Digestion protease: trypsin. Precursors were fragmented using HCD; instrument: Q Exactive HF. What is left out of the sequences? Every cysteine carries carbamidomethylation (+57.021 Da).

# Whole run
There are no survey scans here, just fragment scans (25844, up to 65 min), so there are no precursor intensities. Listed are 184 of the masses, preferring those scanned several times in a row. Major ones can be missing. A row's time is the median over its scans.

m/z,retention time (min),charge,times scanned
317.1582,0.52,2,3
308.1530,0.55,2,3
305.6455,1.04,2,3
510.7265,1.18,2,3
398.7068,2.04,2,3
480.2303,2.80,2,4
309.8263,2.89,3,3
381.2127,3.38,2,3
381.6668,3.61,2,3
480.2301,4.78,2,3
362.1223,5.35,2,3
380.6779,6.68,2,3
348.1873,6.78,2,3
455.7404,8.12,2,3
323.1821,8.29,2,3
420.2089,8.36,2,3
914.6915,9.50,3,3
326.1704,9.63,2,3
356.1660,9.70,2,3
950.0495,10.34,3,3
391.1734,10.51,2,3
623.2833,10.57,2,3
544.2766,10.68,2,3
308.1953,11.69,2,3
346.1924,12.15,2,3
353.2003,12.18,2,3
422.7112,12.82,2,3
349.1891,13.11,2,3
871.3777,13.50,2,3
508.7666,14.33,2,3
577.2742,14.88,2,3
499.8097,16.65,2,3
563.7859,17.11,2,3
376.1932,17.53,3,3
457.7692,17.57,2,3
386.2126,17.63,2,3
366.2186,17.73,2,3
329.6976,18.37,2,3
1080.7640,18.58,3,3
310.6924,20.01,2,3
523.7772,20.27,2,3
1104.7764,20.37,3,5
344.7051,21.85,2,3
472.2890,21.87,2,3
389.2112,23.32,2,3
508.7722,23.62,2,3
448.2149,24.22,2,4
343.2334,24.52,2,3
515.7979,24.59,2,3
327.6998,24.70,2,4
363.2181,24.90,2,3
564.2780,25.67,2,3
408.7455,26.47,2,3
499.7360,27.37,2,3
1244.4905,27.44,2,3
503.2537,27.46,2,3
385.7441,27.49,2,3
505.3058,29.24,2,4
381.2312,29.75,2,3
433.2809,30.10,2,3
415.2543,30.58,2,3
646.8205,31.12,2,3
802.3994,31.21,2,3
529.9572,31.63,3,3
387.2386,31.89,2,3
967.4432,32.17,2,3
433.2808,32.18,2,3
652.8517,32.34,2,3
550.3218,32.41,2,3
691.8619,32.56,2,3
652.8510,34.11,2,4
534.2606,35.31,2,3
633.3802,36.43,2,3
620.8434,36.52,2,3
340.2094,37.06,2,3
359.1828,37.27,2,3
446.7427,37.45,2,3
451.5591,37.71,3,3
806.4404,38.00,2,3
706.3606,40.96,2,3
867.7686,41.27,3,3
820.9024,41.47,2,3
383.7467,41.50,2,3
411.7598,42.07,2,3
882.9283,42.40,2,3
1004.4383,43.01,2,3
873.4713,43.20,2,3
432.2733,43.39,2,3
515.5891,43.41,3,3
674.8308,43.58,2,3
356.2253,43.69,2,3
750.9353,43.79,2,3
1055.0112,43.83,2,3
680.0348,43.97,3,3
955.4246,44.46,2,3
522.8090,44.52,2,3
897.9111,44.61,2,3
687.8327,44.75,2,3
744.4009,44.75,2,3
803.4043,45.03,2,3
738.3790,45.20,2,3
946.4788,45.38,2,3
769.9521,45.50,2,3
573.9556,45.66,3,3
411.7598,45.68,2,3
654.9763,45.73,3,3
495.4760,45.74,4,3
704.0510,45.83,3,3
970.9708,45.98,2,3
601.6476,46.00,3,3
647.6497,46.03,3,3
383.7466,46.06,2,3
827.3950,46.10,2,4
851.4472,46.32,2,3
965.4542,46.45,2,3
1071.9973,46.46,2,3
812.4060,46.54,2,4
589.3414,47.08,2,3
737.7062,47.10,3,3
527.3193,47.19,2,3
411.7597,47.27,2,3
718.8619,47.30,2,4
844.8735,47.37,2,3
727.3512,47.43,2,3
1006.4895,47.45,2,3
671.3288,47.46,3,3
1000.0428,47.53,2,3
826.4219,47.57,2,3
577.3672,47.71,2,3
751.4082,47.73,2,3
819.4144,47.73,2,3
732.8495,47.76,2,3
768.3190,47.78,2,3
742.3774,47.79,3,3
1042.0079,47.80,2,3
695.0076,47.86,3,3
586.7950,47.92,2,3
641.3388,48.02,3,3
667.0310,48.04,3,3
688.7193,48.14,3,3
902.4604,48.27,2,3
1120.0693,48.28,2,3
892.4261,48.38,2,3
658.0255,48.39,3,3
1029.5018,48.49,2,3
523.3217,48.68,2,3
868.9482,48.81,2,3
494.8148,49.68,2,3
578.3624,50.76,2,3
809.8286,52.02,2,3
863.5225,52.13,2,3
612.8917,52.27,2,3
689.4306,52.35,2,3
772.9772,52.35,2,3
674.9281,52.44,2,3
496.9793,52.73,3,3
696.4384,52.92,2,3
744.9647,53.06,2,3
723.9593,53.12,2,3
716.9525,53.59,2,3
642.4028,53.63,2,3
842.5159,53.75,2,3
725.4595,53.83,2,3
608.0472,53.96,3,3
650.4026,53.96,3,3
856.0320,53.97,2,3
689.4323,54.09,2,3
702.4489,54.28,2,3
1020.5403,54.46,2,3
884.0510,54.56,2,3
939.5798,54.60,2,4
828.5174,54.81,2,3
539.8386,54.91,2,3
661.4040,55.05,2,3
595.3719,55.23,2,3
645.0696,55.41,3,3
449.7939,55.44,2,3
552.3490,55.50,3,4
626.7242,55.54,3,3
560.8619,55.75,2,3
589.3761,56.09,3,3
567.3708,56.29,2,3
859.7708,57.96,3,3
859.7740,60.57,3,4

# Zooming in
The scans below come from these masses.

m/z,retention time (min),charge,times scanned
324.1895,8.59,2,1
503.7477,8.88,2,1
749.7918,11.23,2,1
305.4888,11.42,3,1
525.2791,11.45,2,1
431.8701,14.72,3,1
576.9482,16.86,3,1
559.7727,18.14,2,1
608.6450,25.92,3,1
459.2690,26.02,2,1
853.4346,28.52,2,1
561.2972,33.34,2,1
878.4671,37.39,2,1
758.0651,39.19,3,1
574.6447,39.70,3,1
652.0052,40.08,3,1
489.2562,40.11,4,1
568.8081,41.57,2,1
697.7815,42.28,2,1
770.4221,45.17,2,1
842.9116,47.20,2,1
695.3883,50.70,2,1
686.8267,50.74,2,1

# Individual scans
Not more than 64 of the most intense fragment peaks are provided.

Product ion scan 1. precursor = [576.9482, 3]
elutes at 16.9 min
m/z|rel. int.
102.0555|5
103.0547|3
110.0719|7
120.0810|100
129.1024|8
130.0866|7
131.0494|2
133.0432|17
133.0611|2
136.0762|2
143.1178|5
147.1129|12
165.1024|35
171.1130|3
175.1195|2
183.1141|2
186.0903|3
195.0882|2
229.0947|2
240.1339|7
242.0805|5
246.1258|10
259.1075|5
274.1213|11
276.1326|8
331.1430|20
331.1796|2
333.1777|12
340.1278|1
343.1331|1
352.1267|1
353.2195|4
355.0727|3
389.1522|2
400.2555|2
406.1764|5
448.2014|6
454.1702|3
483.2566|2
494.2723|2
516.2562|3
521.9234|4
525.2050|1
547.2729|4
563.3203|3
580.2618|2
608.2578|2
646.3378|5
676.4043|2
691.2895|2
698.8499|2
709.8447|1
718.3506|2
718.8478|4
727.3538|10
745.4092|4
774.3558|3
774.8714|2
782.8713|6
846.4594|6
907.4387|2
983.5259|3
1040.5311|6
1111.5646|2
Proposed peptides:
#1 FQGGNNAGHTVVVDGEK, firm
Peaks accounted for: 120.0810 = imm F, 333.1777 = y3, 147.1129 = y1, 727.3538 = b15^2+, 129.1024 = y1-H2O, 276.1326 = b2, 130.0866 = y1-NH3, 110.0719 = imm H, 782.8713 = b16-H2O^2+, 846.4594 = y8, 1040.5311 = y10, 448.2014 = y4, 102.0555 = imm E, 259.1075 = b2-NH3, 646.3378 = y6, 547.2729 = y5, 745.4092 = y7, 718.8478 = y15-NH3^2+, 983.5259 = y9, 195.0882 = internal GH, 229.0947 = internal NN, 698.8499 = y14^2+, 1111.5646 = y11, 718.3506 = b15-H2O^2+, 483.2566 = y9-H2O^2+

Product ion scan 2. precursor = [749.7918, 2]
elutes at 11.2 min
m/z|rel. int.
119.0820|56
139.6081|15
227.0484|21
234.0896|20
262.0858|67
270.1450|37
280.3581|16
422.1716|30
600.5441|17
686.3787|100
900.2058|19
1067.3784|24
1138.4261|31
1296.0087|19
Proposed peptides:
#1 TCVADESAENCDK, good
Peaks accounted for: 262.0858 = b2, 1138.4261 = y10, 422.1716 = y3, 1067.3784 = y9, 234.0896 = a2

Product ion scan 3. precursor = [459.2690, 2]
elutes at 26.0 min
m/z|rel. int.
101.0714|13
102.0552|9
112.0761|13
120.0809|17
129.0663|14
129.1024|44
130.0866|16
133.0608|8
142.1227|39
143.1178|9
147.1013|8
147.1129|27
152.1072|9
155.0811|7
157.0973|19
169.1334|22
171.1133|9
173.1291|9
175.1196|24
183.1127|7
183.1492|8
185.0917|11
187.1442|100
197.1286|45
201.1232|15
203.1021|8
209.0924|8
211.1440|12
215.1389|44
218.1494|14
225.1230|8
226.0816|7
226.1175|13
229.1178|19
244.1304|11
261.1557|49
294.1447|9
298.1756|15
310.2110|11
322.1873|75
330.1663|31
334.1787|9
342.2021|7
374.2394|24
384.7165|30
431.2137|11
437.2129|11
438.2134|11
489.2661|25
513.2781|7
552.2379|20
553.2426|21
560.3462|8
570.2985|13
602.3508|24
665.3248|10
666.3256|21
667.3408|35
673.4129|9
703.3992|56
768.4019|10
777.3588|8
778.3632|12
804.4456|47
Proposed peptides:
#1 ITTLDLNK, firm
Peaks accounted for: 187.1442 = a2, 703.3992 = y6, 261.1557 = y2, 804.4456 = y7, 197.1286 = b2-H2O, 215.1389 = b2, 129.1024 = y1-H2O, 330.1663 = internal TLD, 147.1129 = y1, 489.2661 = y4, 374.2394 = y3, 602.3508 = y5, 130.0866 = y1-NH3, 298.1756 = b3-H2O, 244.1304 = y2-NH3, 431.2137 = internal TTLD, 342.2021 = internal LDL

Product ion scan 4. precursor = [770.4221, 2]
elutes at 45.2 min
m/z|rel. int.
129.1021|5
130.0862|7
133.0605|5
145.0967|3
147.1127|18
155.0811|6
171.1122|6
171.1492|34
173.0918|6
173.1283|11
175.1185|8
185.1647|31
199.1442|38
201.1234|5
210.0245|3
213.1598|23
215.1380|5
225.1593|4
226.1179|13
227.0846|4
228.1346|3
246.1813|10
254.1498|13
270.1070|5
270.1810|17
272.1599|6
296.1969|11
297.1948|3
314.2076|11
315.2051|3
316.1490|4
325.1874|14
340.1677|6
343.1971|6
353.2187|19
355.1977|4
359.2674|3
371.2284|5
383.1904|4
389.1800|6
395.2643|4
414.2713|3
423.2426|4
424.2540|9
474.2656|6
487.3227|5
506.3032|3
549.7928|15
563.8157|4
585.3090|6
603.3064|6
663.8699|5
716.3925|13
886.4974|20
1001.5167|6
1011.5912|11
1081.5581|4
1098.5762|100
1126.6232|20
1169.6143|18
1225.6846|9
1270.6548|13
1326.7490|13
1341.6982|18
Proposed peptides:
#1 VVATAPDGIIEAVER, firm
Peaks accounted for: 1098.5762 = y10, 199.1442 = b2, 171.1492 = a2, 886.4974 = y8, 353.2187 = b4-H2O, 1341.6982 = y13, 1169.6143 = y11, 270.1810 = b3, 549.7928 = y10^2+, 1270.6548 = y12, 254.1498 = internal VAT-H2O, 716.3925 = y6, 424.2540 = b5-H2O, 175.1185 = y1, 173.0918 = internal AT, 171.1122 = internal VA, 272.1599 = internal VAT, 343.1971 = internal VATA, 155.0811 = internal AT-H2O, 603.3064 = y5, 585.3090 = y11^2+, 474.2656 = y4, 1001.5167 = y9, 371.2284 = b4, 270.1070 = internal PDG, 383.1904 = internal PDGI, 1081.5581 = y10-NH3, 145.0967 = internal AT-CO

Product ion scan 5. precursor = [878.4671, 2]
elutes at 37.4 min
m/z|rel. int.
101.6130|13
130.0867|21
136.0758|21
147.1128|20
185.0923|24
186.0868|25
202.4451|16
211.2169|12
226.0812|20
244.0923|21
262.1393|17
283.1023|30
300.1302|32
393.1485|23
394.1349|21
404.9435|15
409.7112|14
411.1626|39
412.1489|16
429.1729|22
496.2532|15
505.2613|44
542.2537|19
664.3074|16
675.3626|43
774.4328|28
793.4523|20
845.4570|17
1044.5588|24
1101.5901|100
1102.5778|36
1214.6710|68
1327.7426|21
Proposed peptides:
#1 ENGQILGAQAVGISGVDK, firm
Peaks accounted for: 1101.5901 = y12, 1214.6710 = y13, 505.2613 = y5, 675.3626 = y7, 411.1626 = b4-H2O, 300.1302 = internal NGQ, 283.1023 = b3-H2O, 774.4328 = y8, 186.0868 = internal GQ, 1044.5588 = y11, 429.1729 = b4, 130.0867 = y1-NH3, 244.0923 = b2, 1327.7426 = y14, 226.0812 = b2-H2O, 147.1128 = y1, 542.2537 = b5, 845.4570 = y9, 262.1393 = y2, 412.1489 = b4-NH3

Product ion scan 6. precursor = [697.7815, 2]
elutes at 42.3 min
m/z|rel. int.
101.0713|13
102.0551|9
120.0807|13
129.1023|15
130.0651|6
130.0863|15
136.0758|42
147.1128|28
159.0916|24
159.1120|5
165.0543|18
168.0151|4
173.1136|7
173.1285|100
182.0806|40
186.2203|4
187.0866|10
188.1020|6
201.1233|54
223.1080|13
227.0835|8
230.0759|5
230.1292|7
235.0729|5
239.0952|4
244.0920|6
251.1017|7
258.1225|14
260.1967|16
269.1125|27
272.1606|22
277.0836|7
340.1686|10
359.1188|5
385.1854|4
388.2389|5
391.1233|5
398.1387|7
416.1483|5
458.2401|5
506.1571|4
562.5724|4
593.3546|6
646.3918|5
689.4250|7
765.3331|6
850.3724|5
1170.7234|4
Proposed peptides:
#1 TVAWYDNEM[+15.9949]SY, firm
Peaks accounted for: 173.1285 = a2, 201.1233 = b2, 136.0758 = imm Y, 182.0806 = y1, 269.1125 = y2, 159.0916 = imm W, 272.1606 = b3, 258.1225 = internal AW, 102.0551 = imm E, 230.1292 = internal AW-CO, 398.1387 = y3-H2O, 277.0836 = internal EM[+15.9949], 251.1017 = y2-H2O, 244.0920 = internal NE, 850.3724 = b7, 230.0759 = internal DN, 458.2401 = b4, 235.0729 = internal M[+15.9949]S, 416.1483 = y3, 359.1188 = internal DNE, 506.1571 = internal DNEM[+15.9949]

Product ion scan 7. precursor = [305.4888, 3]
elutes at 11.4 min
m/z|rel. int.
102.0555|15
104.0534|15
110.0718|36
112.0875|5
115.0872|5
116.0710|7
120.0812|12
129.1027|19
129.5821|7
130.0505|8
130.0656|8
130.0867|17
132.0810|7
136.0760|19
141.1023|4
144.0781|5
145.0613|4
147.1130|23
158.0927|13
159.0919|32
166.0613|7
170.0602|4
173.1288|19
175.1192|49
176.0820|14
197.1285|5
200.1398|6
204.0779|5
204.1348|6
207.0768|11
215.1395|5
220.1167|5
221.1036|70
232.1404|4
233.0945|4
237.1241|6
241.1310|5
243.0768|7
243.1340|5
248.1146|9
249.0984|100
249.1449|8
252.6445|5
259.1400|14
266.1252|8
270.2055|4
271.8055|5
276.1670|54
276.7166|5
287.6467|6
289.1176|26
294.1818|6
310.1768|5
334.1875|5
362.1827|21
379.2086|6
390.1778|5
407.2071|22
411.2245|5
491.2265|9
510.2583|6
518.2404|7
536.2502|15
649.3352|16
Proposed peptides:
#1 QHLEMTR, firm
Peaks accounted for: 249.0984 = b2-NH3, 276.1670 = y2, 175.1192 = y1, 110.0718 = imm H, 407.2071 = y3, 362.1827 = b3-NH3, 649.3352 = y5, 102.0555 = imm E, 104.0534 = imm M, 536.2502 = y4, 259.1400 = y2-NH3, 158.0927 = y1-NH3, 491.2265 = b4-NH3, 248.1146 = b2-H2O, 266.1252 = b2, 518.2404 = y4-H2O, 129.5821 = y2-H2O^2+, 379.2086 = b3, 112.0875 = imm R-NH3, 390.1778 = y3-NH3, 215.1395 = internal LE-CO, 243.1340 = internal LE, 233.0945 = internal MT

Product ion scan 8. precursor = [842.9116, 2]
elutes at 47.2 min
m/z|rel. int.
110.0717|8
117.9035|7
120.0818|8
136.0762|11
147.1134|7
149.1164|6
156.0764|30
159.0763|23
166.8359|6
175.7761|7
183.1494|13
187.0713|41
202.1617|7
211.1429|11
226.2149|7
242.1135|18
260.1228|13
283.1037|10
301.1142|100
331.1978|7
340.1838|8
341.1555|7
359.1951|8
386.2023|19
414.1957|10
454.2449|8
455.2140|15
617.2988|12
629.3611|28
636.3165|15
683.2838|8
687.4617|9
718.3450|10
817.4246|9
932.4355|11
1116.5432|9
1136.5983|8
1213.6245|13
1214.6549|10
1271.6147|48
Proposed peptides:
#1 DANIPLEDVTYINAH, firm
Peaks accounted for: 301.1142 = b3, 1271.6147 = y11, 187.0713 = b2, 156.0764 = y1, 159.0763 = a2, 386.2023 = a4, 636.3165 = y11^2+, 455.2140 = internal PLED, 183.1494 = internal IP-CO, 617.2988 = y5, 211.1429 = internal IP, 136.0762 = imm Y, 932.4355 = y8, 283.1037 = b3-H2O, 718.3450 = y6, 414.1957 = b4, 817.4246 = y7, 454.2449 = y4, 110.0717 = imm H, 340.1838 = internal PLE, 341.1555 = y3

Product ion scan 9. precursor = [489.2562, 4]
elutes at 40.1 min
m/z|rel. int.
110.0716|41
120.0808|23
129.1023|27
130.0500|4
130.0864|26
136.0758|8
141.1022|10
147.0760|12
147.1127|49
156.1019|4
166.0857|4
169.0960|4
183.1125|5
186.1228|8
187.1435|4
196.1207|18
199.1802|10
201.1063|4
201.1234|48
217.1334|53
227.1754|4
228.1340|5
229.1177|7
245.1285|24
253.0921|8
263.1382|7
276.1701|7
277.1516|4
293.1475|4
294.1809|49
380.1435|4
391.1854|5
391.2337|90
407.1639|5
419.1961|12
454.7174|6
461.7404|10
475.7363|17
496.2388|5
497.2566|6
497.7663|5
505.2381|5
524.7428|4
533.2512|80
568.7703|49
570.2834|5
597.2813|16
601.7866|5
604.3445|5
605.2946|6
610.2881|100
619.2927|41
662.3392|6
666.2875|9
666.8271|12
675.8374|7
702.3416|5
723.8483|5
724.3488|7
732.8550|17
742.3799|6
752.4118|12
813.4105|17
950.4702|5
Proposed peptides:
#1 DIIRDEAHDATLNVPFK, firm
Peaks accounted for: 610.2881 = b11-H2O^2+, 391.2337 = y3, 533.2512 = b9^2+, 217.1334 = internal PF-CO, 294.1809 = y2, 568.7703 = b10^2+, 147.1127 = y1, 201.1234 = a2, 110.0716 = imm H, 619.2927 = b11^2+, 129.1023 = y1-H2O, 130.0864 = y1-NH3, 245.1285 = internal PF, 120.0808 = imm F, 196.1207 = y3^2+, 475.7363 = b8^2+, 732.8550 = b13^2+, 813.4105 = b7, 666.8271 = b12-H2O^2+, 199.1802 = internal II-CO, 253.0921 = internal HD, 675.8374 = b12^2+, 724.3488 = b13-H2O^2+ iso1, 229.1177 = b2, 276.1701 = y2-H2O, 662.3392 = y12-H2O^2+, 228.1340 = internal LN, 723.8483 = b13-H2O^2+, 604.3445 = y5, 950.4702 = b8, 277.1516 = y2-NH3, 227.1754 = internal II, 524.7428 = b9-NH3^2+

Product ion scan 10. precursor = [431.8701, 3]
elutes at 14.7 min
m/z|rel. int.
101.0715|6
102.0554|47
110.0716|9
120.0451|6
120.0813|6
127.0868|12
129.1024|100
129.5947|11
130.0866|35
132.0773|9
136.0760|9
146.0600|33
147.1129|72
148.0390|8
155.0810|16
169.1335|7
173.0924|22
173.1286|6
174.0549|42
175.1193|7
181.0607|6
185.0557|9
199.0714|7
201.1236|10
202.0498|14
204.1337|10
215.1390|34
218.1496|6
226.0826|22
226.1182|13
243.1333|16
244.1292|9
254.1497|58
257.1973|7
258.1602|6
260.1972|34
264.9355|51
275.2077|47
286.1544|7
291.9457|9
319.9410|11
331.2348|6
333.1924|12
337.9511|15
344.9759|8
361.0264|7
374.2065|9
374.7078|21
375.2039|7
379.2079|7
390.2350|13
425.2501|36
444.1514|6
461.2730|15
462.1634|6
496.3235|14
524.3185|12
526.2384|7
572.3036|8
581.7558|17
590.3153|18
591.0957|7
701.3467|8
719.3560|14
Proposed peptides:
#1 IENW[+31.9898]EEADKK, good
Peaks accounted for: 129.1024 = y1-H2O, 147.1129 = y1, 102.0554 = imm E, 275.2077 = y2, 130.0866 = y1-NH3, 215.1390 = a2, 590.3153 = y5, 581.7558 = y9-H2O^2+, 243.1333 = b2, 461.2730 = y4, 719.3560 = y6, 390.2350 = y3, 129.5947 = y2-NH3^2+, 572.3036 = y5-H2O, 701.3467 = y6-H2O, 526.2384 = y8^2+, 257.1973 = y2-H2O, 444.1514 = internal ENW[+31.9898]-H2O, 462.1634 = internal ENW[+31.9898]

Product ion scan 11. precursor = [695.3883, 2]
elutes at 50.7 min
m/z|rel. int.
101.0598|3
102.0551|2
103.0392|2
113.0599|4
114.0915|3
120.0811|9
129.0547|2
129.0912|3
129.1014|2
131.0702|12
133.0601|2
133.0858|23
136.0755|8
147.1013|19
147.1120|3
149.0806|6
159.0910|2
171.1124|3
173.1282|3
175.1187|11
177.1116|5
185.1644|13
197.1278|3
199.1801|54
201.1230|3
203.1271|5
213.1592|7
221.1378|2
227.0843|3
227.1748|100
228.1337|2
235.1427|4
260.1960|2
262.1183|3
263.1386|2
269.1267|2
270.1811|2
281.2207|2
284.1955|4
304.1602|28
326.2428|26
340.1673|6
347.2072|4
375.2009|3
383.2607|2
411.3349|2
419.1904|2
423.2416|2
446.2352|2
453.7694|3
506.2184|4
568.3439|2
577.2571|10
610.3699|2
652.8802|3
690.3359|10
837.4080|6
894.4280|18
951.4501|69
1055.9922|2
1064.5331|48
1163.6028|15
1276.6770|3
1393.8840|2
Proposed peptides:
#1 LLVLGGFLASDER, firm
Peaks accounted for: 227.1748 = b2, 951.4501 = y9, 199.1801 = a2, 1064.5331 = y10, 304.1602 = y2, 326.2428 = b3, 894.4280 = y8, 1163.6028 = y11, 185.1644 = internal LV-CO, 175.1187 = y1, 577.2571 = y5, 690.3359 = y6, 120.0811 = imm F, 213.1592 = internal LV, 837.4080 = y7, 506.2184 = y4, 375.2009 = internal LGGF, 171.1124 = internal LG, 1276.6770 = y12, 262.1183 = internal GGF, 270.1811 = internal VLG, 228.1337 = internal LGG, 102.0551 = imm E, 419.1904 = y3

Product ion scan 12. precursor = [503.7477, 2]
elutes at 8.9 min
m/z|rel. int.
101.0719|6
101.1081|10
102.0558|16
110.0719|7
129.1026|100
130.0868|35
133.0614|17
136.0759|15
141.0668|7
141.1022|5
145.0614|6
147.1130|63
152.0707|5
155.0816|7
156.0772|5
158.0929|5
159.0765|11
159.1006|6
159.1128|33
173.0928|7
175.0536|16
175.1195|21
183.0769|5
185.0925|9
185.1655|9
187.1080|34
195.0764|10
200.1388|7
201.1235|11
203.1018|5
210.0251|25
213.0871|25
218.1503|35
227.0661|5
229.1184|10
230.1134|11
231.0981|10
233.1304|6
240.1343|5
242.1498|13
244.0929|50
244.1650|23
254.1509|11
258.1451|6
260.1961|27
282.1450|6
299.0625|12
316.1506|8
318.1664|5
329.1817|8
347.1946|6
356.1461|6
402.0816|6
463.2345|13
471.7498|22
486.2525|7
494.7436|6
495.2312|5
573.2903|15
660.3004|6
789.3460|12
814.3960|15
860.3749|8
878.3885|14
Proposed peptides:
#1 KGM[+15.9949]TPEEAK, firm
Peaks accounted for: 129.1026 = y1-H2O, 147.1130 = y1, 218.1503 = y2, 130.0868 = y1-NH3, 471.7498 = parent-CH4SO^2+, 102.0558 = imm E, 573.2903 = y5, 814.3960 = y8-CH4SO, 878.3885 = y8, 789.3460 = b7, 201.1235 = y2-NH3, 101.1081 = a1, 329.1817 = y3-H2O, 860.3749 = b8, 200.1388 = y2-H2O, 356.1461 = internal PEE, 347.1946 = y3, 494.7436 = parent-H2O^2+, 660.3004 = b6, 495.2312 = parent-NH3^2+

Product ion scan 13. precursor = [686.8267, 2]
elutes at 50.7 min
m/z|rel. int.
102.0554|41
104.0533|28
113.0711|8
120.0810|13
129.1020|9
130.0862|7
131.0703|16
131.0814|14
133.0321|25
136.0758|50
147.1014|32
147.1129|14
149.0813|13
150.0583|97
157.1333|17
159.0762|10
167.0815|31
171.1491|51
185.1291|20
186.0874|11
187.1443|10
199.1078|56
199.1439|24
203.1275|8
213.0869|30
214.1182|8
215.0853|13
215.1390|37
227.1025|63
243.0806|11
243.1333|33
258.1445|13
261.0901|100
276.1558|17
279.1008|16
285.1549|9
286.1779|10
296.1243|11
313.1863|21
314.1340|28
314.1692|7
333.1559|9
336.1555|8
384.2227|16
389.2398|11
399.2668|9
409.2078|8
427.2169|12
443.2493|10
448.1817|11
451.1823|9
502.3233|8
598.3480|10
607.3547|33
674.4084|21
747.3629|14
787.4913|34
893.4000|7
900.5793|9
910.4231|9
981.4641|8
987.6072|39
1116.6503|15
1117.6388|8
Proposed peptides:
#1 VVNAFDTYALEM, firm
Peaks accounted for: 261.0901 = y2-H2O, 150.0583 = y1, 171.1491 = a2, 136.0758 = imm Y, 102.0554 = imm E, 104.0533 = imm M, 199.1439 = b2, 313.1863 = b3, 384.2227 = b4, 279.1008 = y2, 747.3629 = b7, 120.0810 = imm F, 448.1817 = internal NAFD, 333.1559 = internal NAF, 451.1823 = internal DTYA, 910.4231 = b8, 285.1549 = internal VNA, 981.4641 = b9, 336.1555 = internal TYA, 893.4000 = b8-NH3, 314.1692 = internal ALE

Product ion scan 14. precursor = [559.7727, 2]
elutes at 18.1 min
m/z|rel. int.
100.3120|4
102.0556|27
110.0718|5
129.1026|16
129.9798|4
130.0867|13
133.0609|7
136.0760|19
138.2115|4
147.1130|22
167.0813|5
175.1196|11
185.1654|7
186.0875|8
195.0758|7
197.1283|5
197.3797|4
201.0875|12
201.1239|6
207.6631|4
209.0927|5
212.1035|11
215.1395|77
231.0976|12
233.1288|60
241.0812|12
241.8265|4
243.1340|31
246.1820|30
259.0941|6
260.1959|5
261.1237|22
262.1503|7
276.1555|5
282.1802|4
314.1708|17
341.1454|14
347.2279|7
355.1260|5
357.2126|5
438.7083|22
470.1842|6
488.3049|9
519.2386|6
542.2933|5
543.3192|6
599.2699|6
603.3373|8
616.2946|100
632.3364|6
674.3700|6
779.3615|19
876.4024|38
Proposed peptides:
#1 LEPYPNEEK, firm
Peaks accounted for: 616.2946 = y5, 215.1395 = a2, 233.1288 = internal PY-CO, 876.4024 = y7, 243.1340 = b2, 102.0556 = imm E, 438.7083 = y7^2+, 261.1237 = internal PY, 147.1130 = y1, 136.0760 = imm Y, 779.3615 = y6, 129.1026 = y1-H2O, 341.1454 = internal PNE, 130.0867 = y1-NH3, 231.0976 = internal EE-CO, 241.0812 = internal EE-H2O, 212.1035 = internal PN, 259.0941 = internal EE, 519.2386 = y4, 599.2699 = y5-NH3, 276.1555 = y2

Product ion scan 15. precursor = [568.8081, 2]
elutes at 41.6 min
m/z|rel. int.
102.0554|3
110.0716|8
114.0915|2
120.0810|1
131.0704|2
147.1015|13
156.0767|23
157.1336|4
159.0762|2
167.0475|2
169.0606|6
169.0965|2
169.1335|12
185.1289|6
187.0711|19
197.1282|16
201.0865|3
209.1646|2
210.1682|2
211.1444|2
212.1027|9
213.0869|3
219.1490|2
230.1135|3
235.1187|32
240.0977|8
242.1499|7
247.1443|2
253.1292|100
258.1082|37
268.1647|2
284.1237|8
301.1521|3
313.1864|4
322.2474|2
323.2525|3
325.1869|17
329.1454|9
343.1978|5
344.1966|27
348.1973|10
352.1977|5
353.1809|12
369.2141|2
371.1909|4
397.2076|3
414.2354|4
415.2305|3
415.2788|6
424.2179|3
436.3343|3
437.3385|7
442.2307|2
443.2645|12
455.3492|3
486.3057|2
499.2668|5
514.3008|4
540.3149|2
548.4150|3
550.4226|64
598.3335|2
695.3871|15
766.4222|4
Proposed peptides:
#1 EGALAPVFVPH, firm
Peaks accounted for: 253.1292 = y2, 258.1082 = b3, 235.1187 = y2-H2O, 344.1966 = internal PVF, 156.0767 = y1, 187.0711 = b2, 197.1282 = internal PV, 695.3871 = y6, 169.1335 = internal PV-CO, 443.2645 = internal PVFV, 353.1809 = b4-H2O, 348.1973 = y6^2+, 110.0716 = imm H, 240.0977 = b3-H2O, 242.1499 = internal GAL, 169.0606 = b2-H2O, 185.1289 = internal AL, 352.1977 = y3, 343.1978 = a4, 499.2668 = y4, 371.1909 = b4, 766.4222 = y7, 414.2354 = a5, 157.1336 = internal AL-CO, 313.1864 = internal GALA, 415.2305 = internal APVF, 424.2179 = b5-H2O, 230.1135 = a3, 102.0554 = a1, 219.1490 = internal VF-CO, 268.1647 = internal APV, 159.0762 = a2, 540.3149 = internal PVFVP, 598.3335 = y5, 169.0965 = internal AP, 442.2307 = b5, 247.1443 = internal VF, 120.0810 = imm F

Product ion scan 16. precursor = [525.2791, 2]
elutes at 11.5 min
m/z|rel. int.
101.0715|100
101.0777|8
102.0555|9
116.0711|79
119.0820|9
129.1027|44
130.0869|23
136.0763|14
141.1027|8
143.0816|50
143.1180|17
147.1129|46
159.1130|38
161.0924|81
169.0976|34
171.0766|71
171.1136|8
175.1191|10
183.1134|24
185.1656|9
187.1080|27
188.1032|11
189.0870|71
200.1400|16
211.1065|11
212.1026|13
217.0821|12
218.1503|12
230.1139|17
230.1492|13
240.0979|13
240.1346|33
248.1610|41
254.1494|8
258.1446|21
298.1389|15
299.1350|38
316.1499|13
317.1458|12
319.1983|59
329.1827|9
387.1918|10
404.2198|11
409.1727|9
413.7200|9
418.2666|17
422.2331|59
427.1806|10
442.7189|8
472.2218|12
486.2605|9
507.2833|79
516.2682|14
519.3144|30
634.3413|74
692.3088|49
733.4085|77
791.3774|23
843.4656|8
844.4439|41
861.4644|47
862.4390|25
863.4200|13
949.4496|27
Proposed peptides:
#1 STQVDTVATK, firm
Peaks accounted for: 101.0715 = imm Q, 161.0924 = a2, 733.4085 = y7, 634.3413 = y6, 189.0870 = b2, 171.0766 = b2-H2O, 422.2331 = y8-H2O^2+, 319.1983 = y3, 861.4644 = y8, 147.1129 = y1, 129.1027 = y1-H2O, 248.1610 = y2, 844.4439 = y8-NH3, 299.1350 = b3-H2O, 519.3144 = y5, 130.0869 = y1-NH3, 143.1180 = internal VA-CO, 230.1139 = internal TQ, 418.2666 = y4, 298.1389 = internal VDT-H2O, 516.2682 = parent-H2O^2+, 316.1499 = internal VDT, 230.1492 = y2-H2O, 212.1026 = internal TQ-H2O, 317.1458 = b3, 217.0821 = internal DT, 329.1827 = internal TQV, 843.4656 = y8-H2O, 171.1136 = internal VA

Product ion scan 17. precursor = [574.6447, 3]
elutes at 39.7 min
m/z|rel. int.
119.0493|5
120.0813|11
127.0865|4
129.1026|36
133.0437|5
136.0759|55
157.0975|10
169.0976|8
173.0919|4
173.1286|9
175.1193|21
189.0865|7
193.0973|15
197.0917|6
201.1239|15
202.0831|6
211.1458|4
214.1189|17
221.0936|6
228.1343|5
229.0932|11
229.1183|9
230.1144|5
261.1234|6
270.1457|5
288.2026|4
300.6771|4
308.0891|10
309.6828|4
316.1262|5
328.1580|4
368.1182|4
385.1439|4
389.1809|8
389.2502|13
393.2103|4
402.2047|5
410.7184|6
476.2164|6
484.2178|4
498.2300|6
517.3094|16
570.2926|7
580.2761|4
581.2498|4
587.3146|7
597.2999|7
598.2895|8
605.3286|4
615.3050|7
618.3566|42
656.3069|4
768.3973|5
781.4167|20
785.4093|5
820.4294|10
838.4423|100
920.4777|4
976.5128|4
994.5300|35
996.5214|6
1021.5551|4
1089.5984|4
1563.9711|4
Proposed peptides:
#1 VNNSSLIGVGYTQTLR, firm
Peaks accounted for: 838.4423 = y7, 136.0759 = imm Y, 618.3566 = y5, 129.1026 = internal GV-CO, 994.5300 = y9, 175.1193 = y1, 781.4167 = y6, 214.1189 = b2, 517.3094 = y4, 193.0973 = internal GY-CO, 201.1239 = internal SL, 389.2502 = y3, 229.0932 = internal NN, 157.0975 = internal GV, 820.4294 = y7-H2O, 173.1286 = internal SL-CO, 598.2895 = b6-NH3, 597.2999 = b6-H2O, 615.3050 = b6, 587.3146 = a6, 197.0917 = b2-NH3, 221.0936 = internal GY, 410.7184 = y7-H2O^2+, 202.0831 = internal NS, 316.1262 = internal NNS, 230.1144 = internal TQ, 785.4093 = b8, 768.3973 = b8-NH3, 328.1580 = b3, 1089.5984 = y10-H2O, 920.4777 = y8-NH3, 976.5128 = y9-H2O, 309.6828 = y5^2+, 300.6771 = y5-H2O^2+, 288.2026 = y2, 484.2178 = b5-H2O

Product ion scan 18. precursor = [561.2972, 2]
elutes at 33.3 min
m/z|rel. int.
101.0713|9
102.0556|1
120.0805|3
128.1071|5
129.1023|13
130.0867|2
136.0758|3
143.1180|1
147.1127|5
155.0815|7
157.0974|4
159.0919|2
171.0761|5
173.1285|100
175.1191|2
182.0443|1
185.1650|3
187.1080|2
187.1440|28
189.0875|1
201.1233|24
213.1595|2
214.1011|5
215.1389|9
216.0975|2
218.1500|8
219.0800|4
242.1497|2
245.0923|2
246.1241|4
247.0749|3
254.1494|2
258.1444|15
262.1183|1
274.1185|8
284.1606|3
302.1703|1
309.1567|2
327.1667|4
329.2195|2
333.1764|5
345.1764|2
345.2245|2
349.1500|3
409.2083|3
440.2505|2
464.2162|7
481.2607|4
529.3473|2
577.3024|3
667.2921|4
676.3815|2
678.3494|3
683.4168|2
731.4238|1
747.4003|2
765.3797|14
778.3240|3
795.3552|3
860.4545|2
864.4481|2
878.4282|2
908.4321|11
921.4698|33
Proposed peptides:
#1 TVGVSTIMDAK, firm
Peaks accounted for: 173.1285 = a2, 921.4698 = y9, 187.1440 = internal TI-CO, 201.1233 = b2, 258.1444 = b3, 765.3797 = y7, 129.1023 = y1-H2O, 215.1389 = internal TI, 218.1500 = y2, 464.2162 = y4, 147.1127 = y1, 333.1764 = y3, 171.0761 = internal ST-H2O, 157.0974 = internal VG, 219.0800 = internal MD-CO, 678.3494 = y6, 247.0749 = internal MD, 284.1606 = internal STI-H2O, 577.3024 = y5, 864.4481 = y8, 130.0867 = y1-NH3, 187.1080 = internal VS, 345.1764 = internal GVST, 302.1703 = internal STI, 189.0875 = internal ST

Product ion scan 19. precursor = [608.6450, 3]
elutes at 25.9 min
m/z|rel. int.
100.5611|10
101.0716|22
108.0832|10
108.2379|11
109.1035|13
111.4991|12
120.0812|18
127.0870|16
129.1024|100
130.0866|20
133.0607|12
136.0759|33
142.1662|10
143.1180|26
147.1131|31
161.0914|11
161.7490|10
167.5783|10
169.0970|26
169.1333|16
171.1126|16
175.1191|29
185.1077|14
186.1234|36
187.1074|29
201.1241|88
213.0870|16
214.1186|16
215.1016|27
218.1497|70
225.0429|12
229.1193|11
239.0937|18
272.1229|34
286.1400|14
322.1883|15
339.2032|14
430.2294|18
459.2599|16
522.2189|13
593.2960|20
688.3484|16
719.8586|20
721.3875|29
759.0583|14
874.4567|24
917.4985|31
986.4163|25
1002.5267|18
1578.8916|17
Proposed peptides:
#1 VDGIYDKDPVKYPDAK isolated at M+1, firm
Peaks accounted for: 129.1024 = y1-H2O, 201.1241 = y2-NH3, 218.1497 = y2, 272.1229 = b3, 136.0759 = imm Y, 917.4985 = y8, 147.1131 = y1, 721.3875 = y6, 187.1074 = a2, 215.1016 = b2, 143.1180 = internal GI-CO, 719.8586 = y12^2+, 593.2960 = y5, 130.0866 = y1-NH3, 430.2294 = y4, 213.0870 = internal DP, 688.3484 = b12-H2O^2+, 171.1126 = internal GI, 459.2599 = y8^2+, 286.1400 = internal DGI, 522.2189 = internal YDKD

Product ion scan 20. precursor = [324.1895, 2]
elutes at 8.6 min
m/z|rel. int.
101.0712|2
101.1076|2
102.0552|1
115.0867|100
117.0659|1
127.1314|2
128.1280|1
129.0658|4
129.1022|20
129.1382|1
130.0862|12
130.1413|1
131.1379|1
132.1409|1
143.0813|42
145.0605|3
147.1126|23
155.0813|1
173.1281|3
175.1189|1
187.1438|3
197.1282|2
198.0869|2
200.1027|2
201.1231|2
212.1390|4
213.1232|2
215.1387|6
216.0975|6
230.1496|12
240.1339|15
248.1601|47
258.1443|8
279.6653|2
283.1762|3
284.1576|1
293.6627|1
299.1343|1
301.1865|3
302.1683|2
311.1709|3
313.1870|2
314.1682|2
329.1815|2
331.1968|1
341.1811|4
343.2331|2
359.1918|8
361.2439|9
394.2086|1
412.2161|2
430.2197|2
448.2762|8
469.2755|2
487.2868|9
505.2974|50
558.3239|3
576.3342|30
Proposed peptides:
#1 AAGSLTK, firm
Peaks accounted for: 115.0867 = a2, 505.2974 = y5, 248.1601 = y2, 143.0813 = b2, 576.3342 = y6, 147.1126 = y1, 129.1022 = y1-H2O, 240.1339 = internal GSL-H2O, 230.1496 = y2-H2O, 130.0862 = y1-NH3, 361.2439 = y3, 487.2868 = y5-H2O, 359.1918 = internal GSLT, 448.2762 = y4, 258.1443 = internal GSL, 216.0975 = internal AGS, 215.1387 = internal LT, 129.0658 = internal AG, 173.1281 = internal SL-CO, 558.3239 = y6-H2O, 187.1438 = internal LT-CO, 145.0605 = internal GS, 197.1282 = internal LT-H2O, 201.1231 = internal SL, 200.1027 = b3, 198.0869 = internal AGS-H2O, 279.6653 = y6-H2O^2+, 101.0712 = internal AG-CO, 302.1683 = internal SLT, 343.2331 = y3-H2O, 101.1076 = imm K, 329.1815 = internal AGSL, 284.1576 = internal SLT-H2O, 117.0659 = internal GS-CO

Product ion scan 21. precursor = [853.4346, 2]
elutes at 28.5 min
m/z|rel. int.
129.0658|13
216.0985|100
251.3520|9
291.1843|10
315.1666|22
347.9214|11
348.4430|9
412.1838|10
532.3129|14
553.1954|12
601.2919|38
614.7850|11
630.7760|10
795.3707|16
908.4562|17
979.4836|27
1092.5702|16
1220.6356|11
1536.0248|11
Proposed peptides:
#1 TNVNGGAIALGHPVGASGN, good
Peaks accounted for: 216.0985 = b2, 601.2919 = y7, 979.4836 = y11, 315.1666 = b3, 908.4562 = y10, 795.3707 = y9, 1092.5702 = y12, 129.0658 = internal GA, 1220.6356 = y14, 412.1838 = b4-NH3

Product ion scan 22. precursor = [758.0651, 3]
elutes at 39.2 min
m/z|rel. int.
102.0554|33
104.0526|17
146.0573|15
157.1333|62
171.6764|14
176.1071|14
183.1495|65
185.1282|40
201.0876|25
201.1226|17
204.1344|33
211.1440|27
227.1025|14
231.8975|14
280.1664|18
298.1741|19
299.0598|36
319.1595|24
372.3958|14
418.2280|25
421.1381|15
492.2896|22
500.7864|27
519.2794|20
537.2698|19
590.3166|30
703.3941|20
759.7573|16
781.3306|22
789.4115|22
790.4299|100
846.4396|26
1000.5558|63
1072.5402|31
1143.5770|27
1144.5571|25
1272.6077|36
Proposed peptides:
#1 AILGHPAEGPEAEPISIATVDGK, firm
Peaks accounted for: 790.4299 = y8, 183.1495 = internal PI-CO, 1000.5558 = y10, 157.1333 = a2, 185.1282 = b2, 1272.6077 = b13, 204.1344 = y2, 102.0554 = imm E, 1072.5402 = b11, 590.3166 = y6, 500.7864 = y10^2+, 1143.5770 = b12, 211.1440 = internal PI, 846.4396 = b9, 201.0876 = internal AE, 418.2280 = y4, 319.1595 = y3, 492.2896 = b5, 789.4115 = b8, 519.2794 = y5, 703.3941 = y7, 298.1741 = internal PIS, 280.1664 = internal PIS-H2O, 201.1226 = internal IS, 227.1025 = internal PE

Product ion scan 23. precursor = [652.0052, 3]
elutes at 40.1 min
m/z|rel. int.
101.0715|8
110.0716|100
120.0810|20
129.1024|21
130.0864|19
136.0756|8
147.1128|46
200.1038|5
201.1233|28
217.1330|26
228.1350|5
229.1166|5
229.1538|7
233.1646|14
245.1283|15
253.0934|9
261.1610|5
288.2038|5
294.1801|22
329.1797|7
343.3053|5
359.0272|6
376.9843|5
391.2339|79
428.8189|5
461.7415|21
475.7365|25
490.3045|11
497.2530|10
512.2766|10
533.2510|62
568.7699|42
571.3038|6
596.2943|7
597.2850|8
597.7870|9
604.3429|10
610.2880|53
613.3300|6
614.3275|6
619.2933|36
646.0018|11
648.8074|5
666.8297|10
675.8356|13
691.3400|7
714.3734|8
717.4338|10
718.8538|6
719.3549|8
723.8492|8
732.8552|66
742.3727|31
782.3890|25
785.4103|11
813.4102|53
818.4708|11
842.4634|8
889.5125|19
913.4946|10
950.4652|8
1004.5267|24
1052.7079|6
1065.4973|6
Same neutral mass as scan 9, in a different charge state and at about the same time. The peaks in common include scan 9's b10^2+, b11^2+, b12^2+, b13^2+, y1, y2, y3 and y5.
Proposed peptides:
#1 DIIRDEAHDATLNVPFK, firm
Peaks accounted for: 110.0716 = imm H, 391.2339 = y3, 732.8552 = b13^2+, 533.2510 = b9^2+, 813.4102 = b7, 610.2880 = b11-H2O^2+, 147.1128 = y1, 568.7699 = b10^2+, 619.2933 = b11^2+, 742.3727 = b6, 201.1233 = a2, 217.1330 = internal PF-CO, 782.3890 = b14^2+, 475.7365 = b8^2+, 294.1801 = y2, 129.1024 = y1-H2O, 120.0810 = imm F, 889.5125 = y8, 130.0864 = y1-NH3, 245.1283 = internal PF, 675.8356 = b12^2+, 818.4708 = y7, 785.4103 = a7, 490.3045 = y4, 646.0018 = parent-H2O^3+, 666.8297 = b12-H2O^2+, 604.3429 = y5, 717.4338 = y6, 253.0934 = internal HD, 950.4652 = b8, 723.8492 = b13-H2O^2+, 714.3734 = a6, 329.1797 = internal TLN, 1065.4973 = b9, 613.3300 = b5, 571.3038 = y10^2+, 229.1166 = b2, 228.1350 = internal LN

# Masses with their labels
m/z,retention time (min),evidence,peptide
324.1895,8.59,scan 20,AAGSLTK
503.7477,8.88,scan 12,KGM[+15.9949]TPEEAK
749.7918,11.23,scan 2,TCVADESAENCDK
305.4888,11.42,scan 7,QHLEMTR
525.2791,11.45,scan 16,STQVDTVATK
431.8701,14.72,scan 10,IENW[+31.9898]EEADKK
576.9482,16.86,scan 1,FQGGNNAGHTVVVDGEK
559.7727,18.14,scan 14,LEPYPNEEK
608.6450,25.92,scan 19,VDGIYDKDPVKYPDAK isolated at M+1
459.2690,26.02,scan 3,ITTLDLNK
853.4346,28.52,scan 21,TNVNGGAIALGHPVGASGN
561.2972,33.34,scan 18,TVGVSTIMDAK
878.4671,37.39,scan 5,ENGQILGAQAVGISGVDK
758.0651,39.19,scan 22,AILGHPAEGPEAEPISIATVDGK
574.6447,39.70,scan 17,VNNSSLIGVGYTQTLR
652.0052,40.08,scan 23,DIIRDEAHDATLNVPFK
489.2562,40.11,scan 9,DIIRDEAHDATLNVPFK
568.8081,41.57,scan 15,EGALAPVFVPH
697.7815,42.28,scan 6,TVAWYDNEM[+15.9949]SY
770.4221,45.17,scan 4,VVATAPDGIIEAVER
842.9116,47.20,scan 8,DANIPLEDVTYINAH
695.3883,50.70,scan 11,LLVLGGFLASDER
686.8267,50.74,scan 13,VVNAFDTYALEM